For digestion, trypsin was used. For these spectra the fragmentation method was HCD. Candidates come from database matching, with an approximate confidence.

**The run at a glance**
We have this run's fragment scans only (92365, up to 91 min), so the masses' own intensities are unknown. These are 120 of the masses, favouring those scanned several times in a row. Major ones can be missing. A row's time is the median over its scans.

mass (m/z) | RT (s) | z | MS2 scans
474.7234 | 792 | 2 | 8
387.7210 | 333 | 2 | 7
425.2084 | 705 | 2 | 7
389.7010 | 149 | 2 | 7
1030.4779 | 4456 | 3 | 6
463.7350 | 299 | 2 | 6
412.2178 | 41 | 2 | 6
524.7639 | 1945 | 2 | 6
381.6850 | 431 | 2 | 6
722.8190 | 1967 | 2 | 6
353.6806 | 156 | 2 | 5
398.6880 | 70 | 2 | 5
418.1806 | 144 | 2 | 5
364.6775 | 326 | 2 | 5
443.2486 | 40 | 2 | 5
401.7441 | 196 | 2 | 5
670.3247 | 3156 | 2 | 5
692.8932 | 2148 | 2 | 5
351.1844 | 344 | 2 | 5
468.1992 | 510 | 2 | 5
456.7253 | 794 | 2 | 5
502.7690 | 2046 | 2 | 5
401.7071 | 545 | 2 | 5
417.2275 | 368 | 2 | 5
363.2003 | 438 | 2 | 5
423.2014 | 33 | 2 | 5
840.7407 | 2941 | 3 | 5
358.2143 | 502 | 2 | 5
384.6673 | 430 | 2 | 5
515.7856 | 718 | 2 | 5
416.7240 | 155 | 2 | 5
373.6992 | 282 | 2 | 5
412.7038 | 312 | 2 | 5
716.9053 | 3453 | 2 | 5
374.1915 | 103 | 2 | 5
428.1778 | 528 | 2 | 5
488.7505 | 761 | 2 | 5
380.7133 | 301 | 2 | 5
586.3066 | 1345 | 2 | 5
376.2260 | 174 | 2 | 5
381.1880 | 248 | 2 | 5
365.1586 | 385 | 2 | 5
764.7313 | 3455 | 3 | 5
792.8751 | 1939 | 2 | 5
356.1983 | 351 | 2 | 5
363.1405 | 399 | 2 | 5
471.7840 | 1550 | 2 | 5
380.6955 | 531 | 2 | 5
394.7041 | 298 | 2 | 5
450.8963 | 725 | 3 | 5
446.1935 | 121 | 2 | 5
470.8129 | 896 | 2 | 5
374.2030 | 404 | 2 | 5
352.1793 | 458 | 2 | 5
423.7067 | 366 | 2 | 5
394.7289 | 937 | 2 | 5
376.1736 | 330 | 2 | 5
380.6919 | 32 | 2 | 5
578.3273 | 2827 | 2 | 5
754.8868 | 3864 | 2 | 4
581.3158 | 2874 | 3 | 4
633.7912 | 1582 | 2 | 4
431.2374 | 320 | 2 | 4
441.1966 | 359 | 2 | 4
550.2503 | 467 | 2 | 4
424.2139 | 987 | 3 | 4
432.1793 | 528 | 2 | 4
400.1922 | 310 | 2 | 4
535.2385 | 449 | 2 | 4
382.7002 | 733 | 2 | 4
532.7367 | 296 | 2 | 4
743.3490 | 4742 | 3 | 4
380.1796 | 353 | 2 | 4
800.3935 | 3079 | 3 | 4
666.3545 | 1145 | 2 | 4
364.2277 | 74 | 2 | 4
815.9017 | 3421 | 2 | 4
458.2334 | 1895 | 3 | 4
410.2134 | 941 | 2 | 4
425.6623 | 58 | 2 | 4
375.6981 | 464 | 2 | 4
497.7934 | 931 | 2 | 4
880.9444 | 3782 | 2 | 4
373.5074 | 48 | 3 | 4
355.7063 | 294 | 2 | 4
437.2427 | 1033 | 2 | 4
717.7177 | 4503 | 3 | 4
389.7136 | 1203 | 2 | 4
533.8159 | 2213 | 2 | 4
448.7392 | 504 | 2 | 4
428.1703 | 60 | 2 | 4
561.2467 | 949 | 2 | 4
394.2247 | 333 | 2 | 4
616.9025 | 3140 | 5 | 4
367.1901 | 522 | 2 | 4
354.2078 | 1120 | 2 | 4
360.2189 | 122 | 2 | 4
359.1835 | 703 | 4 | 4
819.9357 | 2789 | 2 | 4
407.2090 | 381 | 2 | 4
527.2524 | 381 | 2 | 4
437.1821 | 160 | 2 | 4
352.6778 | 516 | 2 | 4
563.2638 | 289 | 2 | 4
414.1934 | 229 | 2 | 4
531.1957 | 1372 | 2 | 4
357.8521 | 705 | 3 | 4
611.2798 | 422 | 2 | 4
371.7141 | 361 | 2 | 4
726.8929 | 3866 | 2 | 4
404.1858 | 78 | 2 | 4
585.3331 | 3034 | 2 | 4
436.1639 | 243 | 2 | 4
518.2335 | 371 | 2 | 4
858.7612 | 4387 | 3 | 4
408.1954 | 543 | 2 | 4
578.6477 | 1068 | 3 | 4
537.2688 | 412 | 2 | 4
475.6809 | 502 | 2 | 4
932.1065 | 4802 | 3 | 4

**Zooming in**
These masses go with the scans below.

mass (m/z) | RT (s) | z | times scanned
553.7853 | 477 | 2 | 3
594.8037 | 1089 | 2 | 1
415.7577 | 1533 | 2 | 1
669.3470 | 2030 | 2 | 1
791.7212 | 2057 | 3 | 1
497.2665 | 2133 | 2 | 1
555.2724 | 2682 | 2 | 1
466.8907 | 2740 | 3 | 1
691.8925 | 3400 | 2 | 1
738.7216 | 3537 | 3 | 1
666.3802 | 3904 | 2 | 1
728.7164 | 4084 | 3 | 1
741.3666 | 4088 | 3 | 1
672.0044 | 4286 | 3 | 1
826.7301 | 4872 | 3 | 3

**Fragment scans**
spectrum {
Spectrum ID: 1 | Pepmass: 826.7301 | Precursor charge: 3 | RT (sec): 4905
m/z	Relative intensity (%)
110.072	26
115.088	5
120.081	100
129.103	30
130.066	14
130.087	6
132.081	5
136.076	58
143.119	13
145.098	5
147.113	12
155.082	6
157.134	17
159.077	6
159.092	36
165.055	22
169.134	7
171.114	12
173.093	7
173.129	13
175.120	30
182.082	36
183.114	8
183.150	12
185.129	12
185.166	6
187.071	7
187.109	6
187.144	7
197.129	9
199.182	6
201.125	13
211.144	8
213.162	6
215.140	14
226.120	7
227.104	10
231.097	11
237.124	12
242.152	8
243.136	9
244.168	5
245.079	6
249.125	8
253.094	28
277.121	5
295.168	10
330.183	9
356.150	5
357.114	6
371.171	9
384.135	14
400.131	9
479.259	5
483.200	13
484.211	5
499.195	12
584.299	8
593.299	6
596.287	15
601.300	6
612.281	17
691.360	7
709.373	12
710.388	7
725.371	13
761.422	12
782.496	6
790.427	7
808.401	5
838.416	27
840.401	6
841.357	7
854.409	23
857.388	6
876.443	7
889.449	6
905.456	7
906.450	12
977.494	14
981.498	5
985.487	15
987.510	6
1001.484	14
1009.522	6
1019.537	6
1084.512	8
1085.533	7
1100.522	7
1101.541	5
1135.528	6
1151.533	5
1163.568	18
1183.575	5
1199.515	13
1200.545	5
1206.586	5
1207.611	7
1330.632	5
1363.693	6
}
ID: DHM(+15.99)VLLEFVTAAGITHGMDELY - 70%; or DHMVLLEFVTAAGITHGM(+15.99)DELY - 25%; or DHMVLLEFVTAAGITH(+15.99)GMDELY - 5%
Assignments under the best match:
120.081: imm F
136.076: imm Y
182.082: y1+
253.094: b2+
110.072: imm H
854.409: b7+
612.281: b5+
1001.484: b8+
483.200: y8++
725.371: b6+
499.195: b4+
295.168: y2+
400.131: b3+
242.152: int(AGI)
876.443: b16++
1135.528: y10+
601.300: b10++
1183.575: b10-H2O+
981.498: y18-H2O++

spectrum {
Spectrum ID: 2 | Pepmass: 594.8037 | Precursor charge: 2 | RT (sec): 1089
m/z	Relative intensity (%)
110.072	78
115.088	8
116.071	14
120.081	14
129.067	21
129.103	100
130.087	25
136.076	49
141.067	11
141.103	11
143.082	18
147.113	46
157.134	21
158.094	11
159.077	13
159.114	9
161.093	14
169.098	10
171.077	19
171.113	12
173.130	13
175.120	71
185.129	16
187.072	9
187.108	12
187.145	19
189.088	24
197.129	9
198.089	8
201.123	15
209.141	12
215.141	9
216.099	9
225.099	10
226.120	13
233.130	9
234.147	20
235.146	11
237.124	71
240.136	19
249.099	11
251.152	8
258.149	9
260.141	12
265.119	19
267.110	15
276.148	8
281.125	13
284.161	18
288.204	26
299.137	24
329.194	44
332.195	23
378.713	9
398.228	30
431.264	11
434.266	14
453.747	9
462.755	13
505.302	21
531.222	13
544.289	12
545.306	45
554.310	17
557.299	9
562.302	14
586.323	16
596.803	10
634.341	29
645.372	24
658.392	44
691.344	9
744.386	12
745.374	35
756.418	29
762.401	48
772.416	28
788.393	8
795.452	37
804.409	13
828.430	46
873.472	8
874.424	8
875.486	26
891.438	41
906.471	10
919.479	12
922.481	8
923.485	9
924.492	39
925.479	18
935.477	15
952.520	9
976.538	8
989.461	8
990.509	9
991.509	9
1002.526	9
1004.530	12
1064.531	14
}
ID: TYEHIQELR - 99%
Assignments:
110.072: imm H
237.124: a2+
175.120: y1+
136.076: imm Y
545.306: y4+
658.392: y5+
924.492: y7+
795.452: y6+
398.228: y6++
288.204: y2+
265.119: b2+
531.222: b4+
462.755: y7++
544.289: y8++
158.094: y1-NH3+
453.747: y7-H2O++

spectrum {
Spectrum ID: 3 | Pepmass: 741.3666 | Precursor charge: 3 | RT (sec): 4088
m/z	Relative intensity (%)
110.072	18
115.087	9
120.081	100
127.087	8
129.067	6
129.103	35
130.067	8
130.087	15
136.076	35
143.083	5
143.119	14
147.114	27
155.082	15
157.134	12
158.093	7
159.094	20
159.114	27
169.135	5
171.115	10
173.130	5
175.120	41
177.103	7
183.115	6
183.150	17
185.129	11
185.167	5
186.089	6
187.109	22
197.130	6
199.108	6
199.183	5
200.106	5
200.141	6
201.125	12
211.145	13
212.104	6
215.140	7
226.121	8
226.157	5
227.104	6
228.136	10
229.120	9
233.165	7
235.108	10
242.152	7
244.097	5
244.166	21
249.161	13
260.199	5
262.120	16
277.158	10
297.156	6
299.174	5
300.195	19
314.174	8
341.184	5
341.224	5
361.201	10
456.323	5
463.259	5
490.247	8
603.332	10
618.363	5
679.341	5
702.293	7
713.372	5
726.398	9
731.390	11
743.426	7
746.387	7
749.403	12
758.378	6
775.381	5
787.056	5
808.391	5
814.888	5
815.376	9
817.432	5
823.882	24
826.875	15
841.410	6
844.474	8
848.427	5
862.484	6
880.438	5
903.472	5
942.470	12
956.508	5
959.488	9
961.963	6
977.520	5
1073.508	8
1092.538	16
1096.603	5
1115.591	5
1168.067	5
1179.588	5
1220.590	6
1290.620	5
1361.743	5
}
ID: SVLYIPGMAPLNNEDVINPK with a calcium ion in place of two protons (+37.947 Da) (unlocalised) - 40%; or another sequence or form - 60%
Assignments:
129.103: y1-H2O+
136.076: imm Y
159.114: a2+
147.114: y1+
823.882: y15++
187.109: b2+
244.166: y2+
300.195: b3+
130.087: y1-NH3+
815.376: y15-NH3++
961.963: y17++
226.157: y2-H2O+
814.888: y15-H2O++
880.438: y16++
1290.620: y11+
341.184: y3-NH3+
679.341: y18+++
463.259: b4+

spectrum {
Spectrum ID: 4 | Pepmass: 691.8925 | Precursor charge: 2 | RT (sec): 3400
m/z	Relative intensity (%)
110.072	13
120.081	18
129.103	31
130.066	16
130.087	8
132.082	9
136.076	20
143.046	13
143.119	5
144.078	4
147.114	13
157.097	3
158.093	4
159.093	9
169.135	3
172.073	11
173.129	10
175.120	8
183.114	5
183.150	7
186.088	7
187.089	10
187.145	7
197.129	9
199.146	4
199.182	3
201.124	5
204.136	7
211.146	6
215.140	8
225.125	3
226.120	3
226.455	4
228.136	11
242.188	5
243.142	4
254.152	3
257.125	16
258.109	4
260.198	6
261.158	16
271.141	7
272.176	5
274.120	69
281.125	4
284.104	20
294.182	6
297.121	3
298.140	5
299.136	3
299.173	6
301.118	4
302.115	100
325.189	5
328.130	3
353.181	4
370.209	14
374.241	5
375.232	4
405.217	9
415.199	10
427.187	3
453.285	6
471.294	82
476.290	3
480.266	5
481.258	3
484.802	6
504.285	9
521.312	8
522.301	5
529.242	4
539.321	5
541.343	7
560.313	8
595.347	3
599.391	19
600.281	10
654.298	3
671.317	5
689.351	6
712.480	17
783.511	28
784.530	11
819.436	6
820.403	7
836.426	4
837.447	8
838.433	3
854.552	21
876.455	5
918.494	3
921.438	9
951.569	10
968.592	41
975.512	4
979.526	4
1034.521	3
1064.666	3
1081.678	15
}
ID: DWLNAALKPLGGK - 99%
Assignments:
302.115: b2+
471.294: y5+
274.120: a2+
968.592: y10+
129.103: y1-H2O+
783.511: y8+
854.552: y9+
284.104: b2-H2O+
599.391: y6+
712.480: y7+
261.158: y3+
257.125: int(NAA)
1081.678: y11+
370.209: int(LNAA)
147.114: y1+
228.136: int(LN)
415.199: b3+
951.569: y10-NH3+
600.281: b5+
159.093: imm W
130.087: y1-NH3+
204.136: y2+
186.088: int(NA)
541.343: y11++
183.150: int(PL-CO)
484.802: y10++
299.173: int(LNA)
211.146: int(PL)
242.188: int(LK)
325.189: int(PLGG)
671.317: b6+
374.241: y4+
158.093: int(NA-CO)
529.242: b4+
654.298: b6-NH3+
476.290: y10-NH3++

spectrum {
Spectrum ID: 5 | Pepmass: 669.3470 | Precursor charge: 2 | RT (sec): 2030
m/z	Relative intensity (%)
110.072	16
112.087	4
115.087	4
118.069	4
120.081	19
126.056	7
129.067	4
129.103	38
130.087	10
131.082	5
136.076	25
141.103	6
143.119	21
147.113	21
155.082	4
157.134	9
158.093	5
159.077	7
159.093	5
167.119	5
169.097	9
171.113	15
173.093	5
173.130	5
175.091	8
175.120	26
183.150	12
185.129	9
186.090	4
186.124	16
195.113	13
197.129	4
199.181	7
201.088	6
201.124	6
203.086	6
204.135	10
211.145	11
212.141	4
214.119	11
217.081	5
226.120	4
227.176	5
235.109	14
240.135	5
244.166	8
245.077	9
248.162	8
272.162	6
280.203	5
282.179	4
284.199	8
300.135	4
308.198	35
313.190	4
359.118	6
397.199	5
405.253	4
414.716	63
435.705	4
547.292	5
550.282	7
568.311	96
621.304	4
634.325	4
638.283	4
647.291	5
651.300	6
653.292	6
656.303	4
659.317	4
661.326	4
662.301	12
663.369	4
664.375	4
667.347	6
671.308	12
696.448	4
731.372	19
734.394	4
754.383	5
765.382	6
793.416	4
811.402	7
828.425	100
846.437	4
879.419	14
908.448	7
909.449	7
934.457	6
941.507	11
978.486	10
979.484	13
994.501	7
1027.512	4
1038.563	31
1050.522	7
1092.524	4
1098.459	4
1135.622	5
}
ID: MAPPLPPSPSTSR - 99%
Assignments:
828.425: y8+
568.311: y11++
414.716: y8++
308.198: int(PPL)
1038.563: y10+
175.120: y1+
731.372: y7+
941.507: y9+
175.091: a2+
811.402: y8-NH3+
203.086: b2+
1135.622: y11+
158.093: y1-NH3+
405.253: int(PPLP)
112.087: imm R-NH3

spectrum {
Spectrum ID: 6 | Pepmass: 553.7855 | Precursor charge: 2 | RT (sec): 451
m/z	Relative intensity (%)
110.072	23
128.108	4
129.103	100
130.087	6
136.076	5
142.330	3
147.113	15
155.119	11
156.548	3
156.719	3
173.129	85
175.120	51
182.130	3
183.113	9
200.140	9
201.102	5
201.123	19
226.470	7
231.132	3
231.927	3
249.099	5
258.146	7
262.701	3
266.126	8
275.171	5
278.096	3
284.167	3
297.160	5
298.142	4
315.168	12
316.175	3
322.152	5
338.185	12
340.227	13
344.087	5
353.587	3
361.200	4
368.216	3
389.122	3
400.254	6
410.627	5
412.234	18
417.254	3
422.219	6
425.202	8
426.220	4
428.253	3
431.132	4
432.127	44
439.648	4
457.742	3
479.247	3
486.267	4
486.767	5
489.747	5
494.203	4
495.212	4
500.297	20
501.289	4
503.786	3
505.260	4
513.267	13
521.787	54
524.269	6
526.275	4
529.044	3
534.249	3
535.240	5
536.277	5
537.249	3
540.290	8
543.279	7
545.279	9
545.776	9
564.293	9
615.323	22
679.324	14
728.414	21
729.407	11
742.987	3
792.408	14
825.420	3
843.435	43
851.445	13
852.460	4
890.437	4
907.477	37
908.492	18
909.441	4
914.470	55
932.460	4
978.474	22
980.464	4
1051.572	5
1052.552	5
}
ID: KADIDM(+15.99)NKR - 99%
Assignments:
914.470: y8-CH4SO+
521.787: parent-CH4SO++
175.120: y1+
843.435: y7-CH4SO+
978.474: y8+
615.323: y5-CH4SO+
500.297: y4-CH4SO+
792.408: y6+
679.324: y5+
315.168: b3+
564.293: y4+
545.776: parent-NH3++ isotope
545.279: parent-NH3++
200.140: b2+
183.113: b2-NH3+
543.279: b5+
297.160: b3-H2O+
489.747: y8++
298.142: b3-NH3+
932.460: b8+
428.253: b4+
182.130: b2-H2O+
457.742: y8-CH4SO++
417.254: y3+

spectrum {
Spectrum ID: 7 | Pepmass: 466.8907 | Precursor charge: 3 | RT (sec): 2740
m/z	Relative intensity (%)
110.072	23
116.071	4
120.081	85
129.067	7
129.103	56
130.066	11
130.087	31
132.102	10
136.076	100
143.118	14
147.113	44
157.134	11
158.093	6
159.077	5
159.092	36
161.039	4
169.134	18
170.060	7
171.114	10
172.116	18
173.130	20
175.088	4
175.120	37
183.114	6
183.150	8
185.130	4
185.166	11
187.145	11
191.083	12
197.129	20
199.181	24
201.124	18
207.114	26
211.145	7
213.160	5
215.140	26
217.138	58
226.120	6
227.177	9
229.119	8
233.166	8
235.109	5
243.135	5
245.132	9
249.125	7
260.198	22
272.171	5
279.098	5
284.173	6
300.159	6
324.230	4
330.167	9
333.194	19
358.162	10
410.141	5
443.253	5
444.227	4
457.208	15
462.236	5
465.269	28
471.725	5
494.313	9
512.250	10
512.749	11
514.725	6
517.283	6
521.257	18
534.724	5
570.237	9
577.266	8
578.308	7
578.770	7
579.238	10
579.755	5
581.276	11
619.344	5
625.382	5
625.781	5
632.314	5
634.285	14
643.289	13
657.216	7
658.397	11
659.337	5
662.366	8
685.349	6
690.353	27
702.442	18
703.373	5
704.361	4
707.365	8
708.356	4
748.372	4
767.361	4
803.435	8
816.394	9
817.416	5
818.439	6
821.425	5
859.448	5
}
ID: IEDVGKMNHENL - 65%; or another sequence or form - 35%
Assignments:
215.140: a2+
110.072: imm H
521.257: y9++
634.285: b11++
643.289: y11++
512.749: b9++
132.102: y1+
358.162: b3+
512.250: y4+
330.167: a3+
577.266: b10++
229.119: y2-NH3+
578.770: y10++
243.135: b2+
625.781: b11-NH3++
471.725: y8++
444.227: b8++

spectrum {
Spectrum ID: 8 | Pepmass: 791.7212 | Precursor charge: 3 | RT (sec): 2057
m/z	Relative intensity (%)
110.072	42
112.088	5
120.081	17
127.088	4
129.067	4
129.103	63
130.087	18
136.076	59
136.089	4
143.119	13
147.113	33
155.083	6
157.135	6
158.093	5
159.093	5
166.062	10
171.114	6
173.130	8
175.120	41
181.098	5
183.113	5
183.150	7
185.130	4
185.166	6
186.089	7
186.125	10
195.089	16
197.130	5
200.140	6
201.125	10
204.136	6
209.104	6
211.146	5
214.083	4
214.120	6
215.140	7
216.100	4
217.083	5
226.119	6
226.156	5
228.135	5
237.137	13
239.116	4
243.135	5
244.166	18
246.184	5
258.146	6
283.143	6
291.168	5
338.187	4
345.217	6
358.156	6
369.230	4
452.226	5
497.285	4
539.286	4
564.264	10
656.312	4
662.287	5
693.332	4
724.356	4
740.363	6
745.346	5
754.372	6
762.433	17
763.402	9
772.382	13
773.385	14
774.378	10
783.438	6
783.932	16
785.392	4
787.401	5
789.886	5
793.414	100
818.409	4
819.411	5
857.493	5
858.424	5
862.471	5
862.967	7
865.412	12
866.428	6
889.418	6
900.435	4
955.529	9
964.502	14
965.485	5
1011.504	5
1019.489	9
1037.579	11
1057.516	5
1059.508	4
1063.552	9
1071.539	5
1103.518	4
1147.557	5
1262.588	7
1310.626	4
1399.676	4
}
ID: NTVHPSTQVVYQDNPDANFVK - 90%
Assignments:
129.103: y1-H2O+
136.076: imm Y
110.072: imm H
147.113: y1+
130.087: y1-NH3+
120.081: imm F
964.502: b9+
773.385: y7-NH3+
865.412: b8+
1063.552: b10+
1019.489: y9+
889.418: b16-H2O++
197.130: y3++
246.184: y2+
1147.557: y10+
452.226: b4+
1310.626: y11+
338.187: int(TVH)
216.100: b2+

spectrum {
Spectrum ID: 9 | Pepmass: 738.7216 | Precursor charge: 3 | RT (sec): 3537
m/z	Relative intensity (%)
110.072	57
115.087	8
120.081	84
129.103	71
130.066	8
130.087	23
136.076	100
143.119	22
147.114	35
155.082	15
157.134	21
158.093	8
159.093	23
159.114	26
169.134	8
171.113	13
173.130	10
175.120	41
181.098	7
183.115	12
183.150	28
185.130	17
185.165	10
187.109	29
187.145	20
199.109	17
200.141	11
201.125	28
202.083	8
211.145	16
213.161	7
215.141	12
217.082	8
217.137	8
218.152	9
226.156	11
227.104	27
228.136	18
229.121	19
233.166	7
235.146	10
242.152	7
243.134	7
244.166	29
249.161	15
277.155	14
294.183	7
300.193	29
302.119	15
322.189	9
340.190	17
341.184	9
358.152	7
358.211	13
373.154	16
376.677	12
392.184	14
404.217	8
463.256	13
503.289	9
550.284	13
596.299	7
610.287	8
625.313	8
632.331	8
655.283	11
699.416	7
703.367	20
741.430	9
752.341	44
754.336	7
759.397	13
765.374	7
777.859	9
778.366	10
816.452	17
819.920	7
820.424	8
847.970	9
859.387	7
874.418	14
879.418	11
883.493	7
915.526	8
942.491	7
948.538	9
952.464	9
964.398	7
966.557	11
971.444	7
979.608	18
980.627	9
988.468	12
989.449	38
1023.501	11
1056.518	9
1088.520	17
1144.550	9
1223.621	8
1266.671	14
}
ID: no peptide assigned

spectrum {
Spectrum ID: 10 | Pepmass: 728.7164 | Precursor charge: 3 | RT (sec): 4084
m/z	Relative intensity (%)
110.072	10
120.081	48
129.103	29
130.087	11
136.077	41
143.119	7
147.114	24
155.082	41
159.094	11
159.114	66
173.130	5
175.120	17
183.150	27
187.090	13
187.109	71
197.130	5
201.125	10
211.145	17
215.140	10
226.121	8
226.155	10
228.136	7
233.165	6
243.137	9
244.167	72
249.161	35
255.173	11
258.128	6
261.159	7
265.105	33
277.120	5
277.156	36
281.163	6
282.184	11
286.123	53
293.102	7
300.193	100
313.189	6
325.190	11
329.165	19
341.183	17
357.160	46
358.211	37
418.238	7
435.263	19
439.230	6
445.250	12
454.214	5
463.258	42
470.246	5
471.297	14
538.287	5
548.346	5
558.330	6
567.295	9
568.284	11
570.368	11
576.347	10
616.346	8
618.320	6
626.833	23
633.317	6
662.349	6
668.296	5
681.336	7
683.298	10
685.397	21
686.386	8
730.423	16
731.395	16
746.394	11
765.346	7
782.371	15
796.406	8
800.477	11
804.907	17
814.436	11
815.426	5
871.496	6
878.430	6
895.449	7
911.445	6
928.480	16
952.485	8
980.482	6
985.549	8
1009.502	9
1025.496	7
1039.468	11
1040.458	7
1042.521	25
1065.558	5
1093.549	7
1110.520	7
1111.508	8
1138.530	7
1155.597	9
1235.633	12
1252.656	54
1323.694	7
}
ID: SVLYIPGMAPLNNEDVINPK - 99%
Assignments:
300.193: b3+
244.167: y2+
187.109: b2+
159.114: a2+
1252.656: y11+
286.123: int(PGM)
357.160: int(PGMA)
463.258: b4+
136.077: imm Y
155.082: int(PG)
358.211: y3+
277.156: int(LY)
249.161: int(LY-CO)
129.103: y1-H2O+
183.150: int(IP-CO)
1042.521: y9+
147.114: y1+
626.833: y11++
685.397: y6+
435.263: a4+
804.907: y15++
341.183: y3-NH3+
211.145: int(IP)
730.423: b7+
928.480: y8+
471.297: y4+
1235.633: y11-NH3+
445.250: b4-H2O+
325.190: int(PLN)
130.087: y1-NH3+
282.184: b3-H2O+
814.436: y7+
570.368: y5+
226.155: y2-H2O+
576.347: b5+
1155.597: y10+
567.295: int(PGMAPL)
796.406: y15-NH3++
228.136: int(LN)
1025.496: y9-NH3+
1323.694: y12+
911.445: y8-NH3+
558.330: b5-H2O+
439.230: int(PLNN)
662.349: y12++
618.320: y11-NH3++
454.214: int(PGMAP)
548.346: a5+

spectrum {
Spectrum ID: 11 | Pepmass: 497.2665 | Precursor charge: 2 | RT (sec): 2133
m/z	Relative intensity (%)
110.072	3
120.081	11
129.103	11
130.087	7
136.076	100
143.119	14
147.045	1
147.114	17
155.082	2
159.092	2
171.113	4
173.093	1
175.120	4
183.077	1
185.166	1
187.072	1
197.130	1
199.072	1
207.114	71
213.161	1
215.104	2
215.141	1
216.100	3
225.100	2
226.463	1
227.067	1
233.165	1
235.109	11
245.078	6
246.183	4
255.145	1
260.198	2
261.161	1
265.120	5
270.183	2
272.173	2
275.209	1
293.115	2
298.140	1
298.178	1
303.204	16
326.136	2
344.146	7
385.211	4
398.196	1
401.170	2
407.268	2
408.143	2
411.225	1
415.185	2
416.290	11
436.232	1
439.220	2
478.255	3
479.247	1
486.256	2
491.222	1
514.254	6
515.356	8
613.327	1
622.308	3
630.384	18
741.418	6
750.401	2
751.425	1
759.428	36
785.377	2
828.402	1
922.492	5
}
ID: AYEDVLGVK - 99%
Assignments:
136.076: imm Y
207.114: a2+
759.428: y7+
630.384: y6+
147.114: y1+
303.204: y3+
143.119: int(LG-CO)
416.290: y4+
129.103: y1-H2O+
235.109: b2+
515.356: y5+
130.087: y1-NH3+
344.146: int(EDV)
245.078: int(ED)
741.418: y7-H2O+
265.120: int(YE-CO)
922.492: y8+
385.211: int(DVLG)
246.183: y2+
171.113: int(LG)
270.183: int(VLG)
293.115: int(YE)
408.143: int(YED)
215.104: int(DV)
326.136: int(EDV-H2O)
185.166: int(VL-CO)
213.161: int(VL)
227.067: int(ED-H2O)

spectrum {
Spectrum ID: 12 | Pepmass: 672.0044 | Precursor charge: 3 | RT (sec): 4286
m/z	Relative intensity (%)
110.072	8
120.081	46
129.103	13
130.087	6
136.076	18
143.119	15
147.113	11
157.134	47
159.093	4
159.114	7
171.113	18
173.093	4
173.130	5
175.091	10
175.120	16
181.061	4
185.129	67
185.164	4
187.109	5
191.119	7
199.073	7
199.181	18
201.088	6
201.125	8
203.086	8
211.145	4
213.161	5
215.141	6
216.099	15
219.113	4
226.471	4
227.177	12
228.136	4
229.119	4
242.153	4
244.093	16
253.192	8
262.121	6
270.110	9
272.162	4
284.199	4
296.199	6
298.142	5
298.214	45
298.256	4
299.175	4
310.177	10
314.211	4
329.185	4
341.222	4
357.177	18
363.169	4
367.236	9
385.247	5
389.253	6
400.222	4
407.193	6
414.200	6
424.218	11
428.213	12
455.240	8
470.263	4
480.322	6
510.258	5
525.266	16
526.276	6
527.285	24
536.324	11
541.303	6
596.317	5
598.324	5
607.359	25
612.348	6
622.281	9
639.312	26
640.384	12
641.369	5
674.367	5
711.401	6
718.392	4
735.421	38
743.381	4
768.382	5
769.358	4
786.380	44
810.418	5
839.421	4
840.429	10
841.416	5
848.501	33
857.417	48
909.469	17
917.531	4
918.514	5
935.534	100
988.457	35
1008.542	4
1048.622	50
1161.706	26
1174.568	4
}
ID: VAINEIAESVMAFNTNYK - 70%; or VAINELAESVMAFNTNYK - 30%
Assignments under the best match:
857.417: y7+
120.081: imm F
786.380: y6+
988.457: y8+
639.312: y5+
527.285: b5+
136.076: imm Y
171.113: b2+
357.177: int(INE)
909.469: b9-H2O+
525.266: y4+
143.119: a2+
129.103: y1-H2O+
428.213: int(AINE)
147.113: y1+
424.218: y3+
310.177: y2+
622.281: y5-NH3+
711.401: b7+
407.193: y3-NH3+
130.087: y1-NH3+
510.258: b5-NH3+
1008.542: b10-H2O+
1174.568: y10+
284.199: b3+
470.263: int(INEI)
769.358: y6-NH3+
299.175: int(AIN)
363.169: int(FNT)

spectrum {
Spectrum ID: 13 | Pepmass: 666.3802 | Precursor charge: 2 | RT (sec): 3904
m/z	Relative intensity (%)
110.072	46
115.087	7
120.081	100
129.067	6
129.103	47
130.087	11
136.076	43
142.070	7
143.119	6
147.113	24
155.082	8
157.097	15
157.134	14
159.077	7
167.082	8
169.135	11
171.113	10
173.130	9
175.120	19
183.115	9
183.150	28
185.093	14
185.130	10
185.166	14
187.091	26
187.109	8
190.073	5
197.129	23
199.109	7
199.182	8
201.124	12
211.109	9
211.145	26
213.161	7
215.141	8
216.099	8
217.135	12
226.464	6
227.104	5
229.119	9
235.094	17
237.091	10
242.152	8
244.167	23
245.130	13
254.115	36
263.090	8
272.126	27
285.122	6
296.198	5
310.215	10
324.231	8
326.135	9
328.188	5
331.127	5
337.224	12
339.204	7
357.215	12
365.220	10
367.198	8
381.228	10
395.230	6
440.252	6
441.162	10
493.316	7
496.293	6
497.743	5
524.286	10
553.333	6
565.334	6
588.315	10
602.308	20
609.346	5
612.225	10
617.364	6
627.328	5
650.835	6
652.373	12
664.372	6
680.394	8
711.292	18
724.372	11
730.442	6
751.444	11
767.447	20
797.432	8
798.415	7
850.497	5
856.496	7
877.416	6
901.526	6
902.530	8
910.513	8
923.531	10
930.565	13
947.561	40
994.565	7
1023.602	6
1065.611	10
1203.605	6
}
ID: PSSLPVVSGITFK - 99%
Assignments:
120.081: imm F
129.103: y1-H2O+
947.561: y9+
254.115: b3-H2O+
272.126: b3+
147.113: y1+
157.097: a2+
185.093: b2+
652.373: y6+
357.215: int(VSGI)
751.444: y7+
130.087: y1-NH3+
310.215: int(LPV)
167.082: b2-H2O+
680.394: b7+
367.198: b4-H2O+
565.334: y5+
395.230: y3+
440.252: int(PVVSG)
609.346: y12-NH3++
850.497: y8+
296.198: int(PVV)

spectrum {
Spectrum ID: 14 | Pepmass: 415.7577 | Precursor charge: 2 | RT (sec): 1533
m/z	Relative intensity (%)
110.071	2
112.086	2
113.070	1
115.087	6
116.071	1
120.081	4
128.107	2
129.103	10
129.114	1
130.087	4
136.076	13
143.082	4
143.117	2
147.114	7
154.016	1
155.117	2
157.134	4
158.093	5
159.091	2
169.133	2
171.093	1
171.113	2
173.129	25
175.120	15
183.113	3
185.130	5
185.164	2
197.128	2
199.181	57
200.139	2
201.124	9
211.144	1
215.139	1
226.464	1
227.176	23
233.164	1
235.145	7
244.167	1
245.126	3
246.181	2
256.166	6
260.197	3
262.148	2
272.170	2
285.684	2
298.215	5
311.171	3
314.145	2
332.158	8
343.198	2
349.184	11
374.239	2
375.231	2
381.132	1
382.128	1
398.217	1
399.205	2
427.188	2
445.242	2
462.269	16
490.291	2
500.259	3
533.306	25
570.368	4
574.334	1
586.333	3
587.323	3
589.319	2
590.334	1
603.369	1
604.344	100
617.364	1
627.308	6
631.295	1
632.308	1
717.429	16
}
ID: LLAAISSR - 99%
Assignments:
604.344: y6+
199.181: a2+
173.129: int(IS-CO)
533.306: y5+
227.176: b2+
462.269: y4+
717.429: y7+
175.120: y1+
349.184: y3+
201.124: int(IS)
332.158: y3-NH3+
256.166: int(LAA)
115.087: int(AA-CO)
298.215: b3+
158.093: y1-NH3+
185.130: int(LA)
143.082: int(AA)
157.134: int(LA-CO)
245.126: y2-NH3+
183.113: int(IS-H2O)
586.333: y6-H2O+
262.148: y2+
112.086: imm R-NH3
343.198: int(AAIS)
445.242: y4-NH3+
129.114: imm R

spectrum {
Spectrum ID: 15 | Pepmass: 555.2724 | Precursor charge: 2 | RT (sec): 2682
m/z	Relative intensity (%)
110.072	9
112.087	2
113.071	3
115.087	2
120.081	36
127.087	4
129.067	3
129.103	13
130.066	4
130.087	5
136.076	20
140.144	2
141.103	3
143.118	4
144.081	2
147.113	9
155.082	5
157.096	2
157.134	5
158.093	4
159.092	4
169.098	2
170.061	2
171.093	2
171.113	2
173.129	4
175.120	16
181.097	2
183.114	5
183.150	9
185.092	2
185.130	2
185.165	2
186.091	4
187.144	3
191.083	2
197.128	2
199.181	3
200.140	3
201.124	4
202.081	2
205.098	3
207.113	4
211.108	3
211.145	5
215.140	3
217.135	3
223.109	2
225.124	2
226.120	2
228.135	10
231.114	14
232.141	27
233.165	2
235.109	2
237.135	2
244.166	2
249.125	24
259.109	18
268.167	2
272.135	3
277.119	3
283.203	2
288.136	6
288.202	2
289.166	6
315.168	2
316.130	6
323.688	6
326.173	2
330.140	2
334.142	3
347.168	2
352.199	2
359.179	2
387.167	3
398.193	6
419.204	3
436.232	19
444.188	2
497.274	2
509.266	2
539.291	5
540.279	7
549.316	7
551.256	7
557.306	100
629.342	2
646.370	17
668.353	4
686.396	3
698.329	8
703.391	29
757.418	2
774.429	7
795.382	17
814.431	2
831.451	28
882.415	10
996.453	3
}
ID: LNSPFDFNR - 99%
Assignments:
120.081: imm F
436.232: y3+
795.382: y6+
175.120: y1+
882.415: y7+
228.135: b2+
698.329: y5+
551.256: y4+
398.193: y6++
289.166: y2+
158.093: y1-NH3+
211.108: b2-NH3+
200.140: a2+
272.135: y2-NH3+
419.204: y3-NH3+
996.453: y8+
112.087: imm R-NH3
315.168: b3+
Likely also present: EFGAGPLFNR, charge 2, m/z 554.28; its peaks: b2+ 277.119, b3+ 334.142, y4+ 549.316, y5+ 646.370, y6+ 703.391, y7+ 774.429, y8+ 831.451

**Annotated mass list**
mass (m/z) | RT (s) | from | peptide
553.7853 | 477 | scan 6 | KADIDM(+15.99)NKR
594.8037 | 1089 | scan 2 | TYEHIQELR
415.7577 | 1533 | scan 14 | LLAAISSR
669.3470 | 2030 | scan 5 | MAPPLPPSPSTSR
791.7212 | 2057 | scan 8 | NTVHPSTQVVYQDNPDANFVK
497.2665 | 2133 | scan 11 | AYEDVLGVK
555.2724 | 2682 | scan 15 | LNSPFDFNR
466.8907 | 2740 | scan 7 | IEDVGKMNHENL (uncertain)
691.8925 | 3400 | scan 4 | DWLNAALKPLGGK
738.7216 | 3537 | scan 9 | unknown
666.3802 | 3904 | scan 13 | PSSLPVVSGITFK
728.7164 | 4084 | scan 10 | SVLYIPGMAPLNNEDVINPK
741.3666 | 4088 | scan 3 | SVLYIPGMAPLNNEDVINPK and a calcium ion in place of two protons (+37.947 Da), position not fixed by the fragments (only a guess)
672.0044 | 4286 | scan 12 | VAINEIAESVMAFNTNYK (I or L uncertain)
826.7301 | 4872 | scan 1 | DHM(+15.99)VLLEFVTAAGITHGMDELY (site uncertain)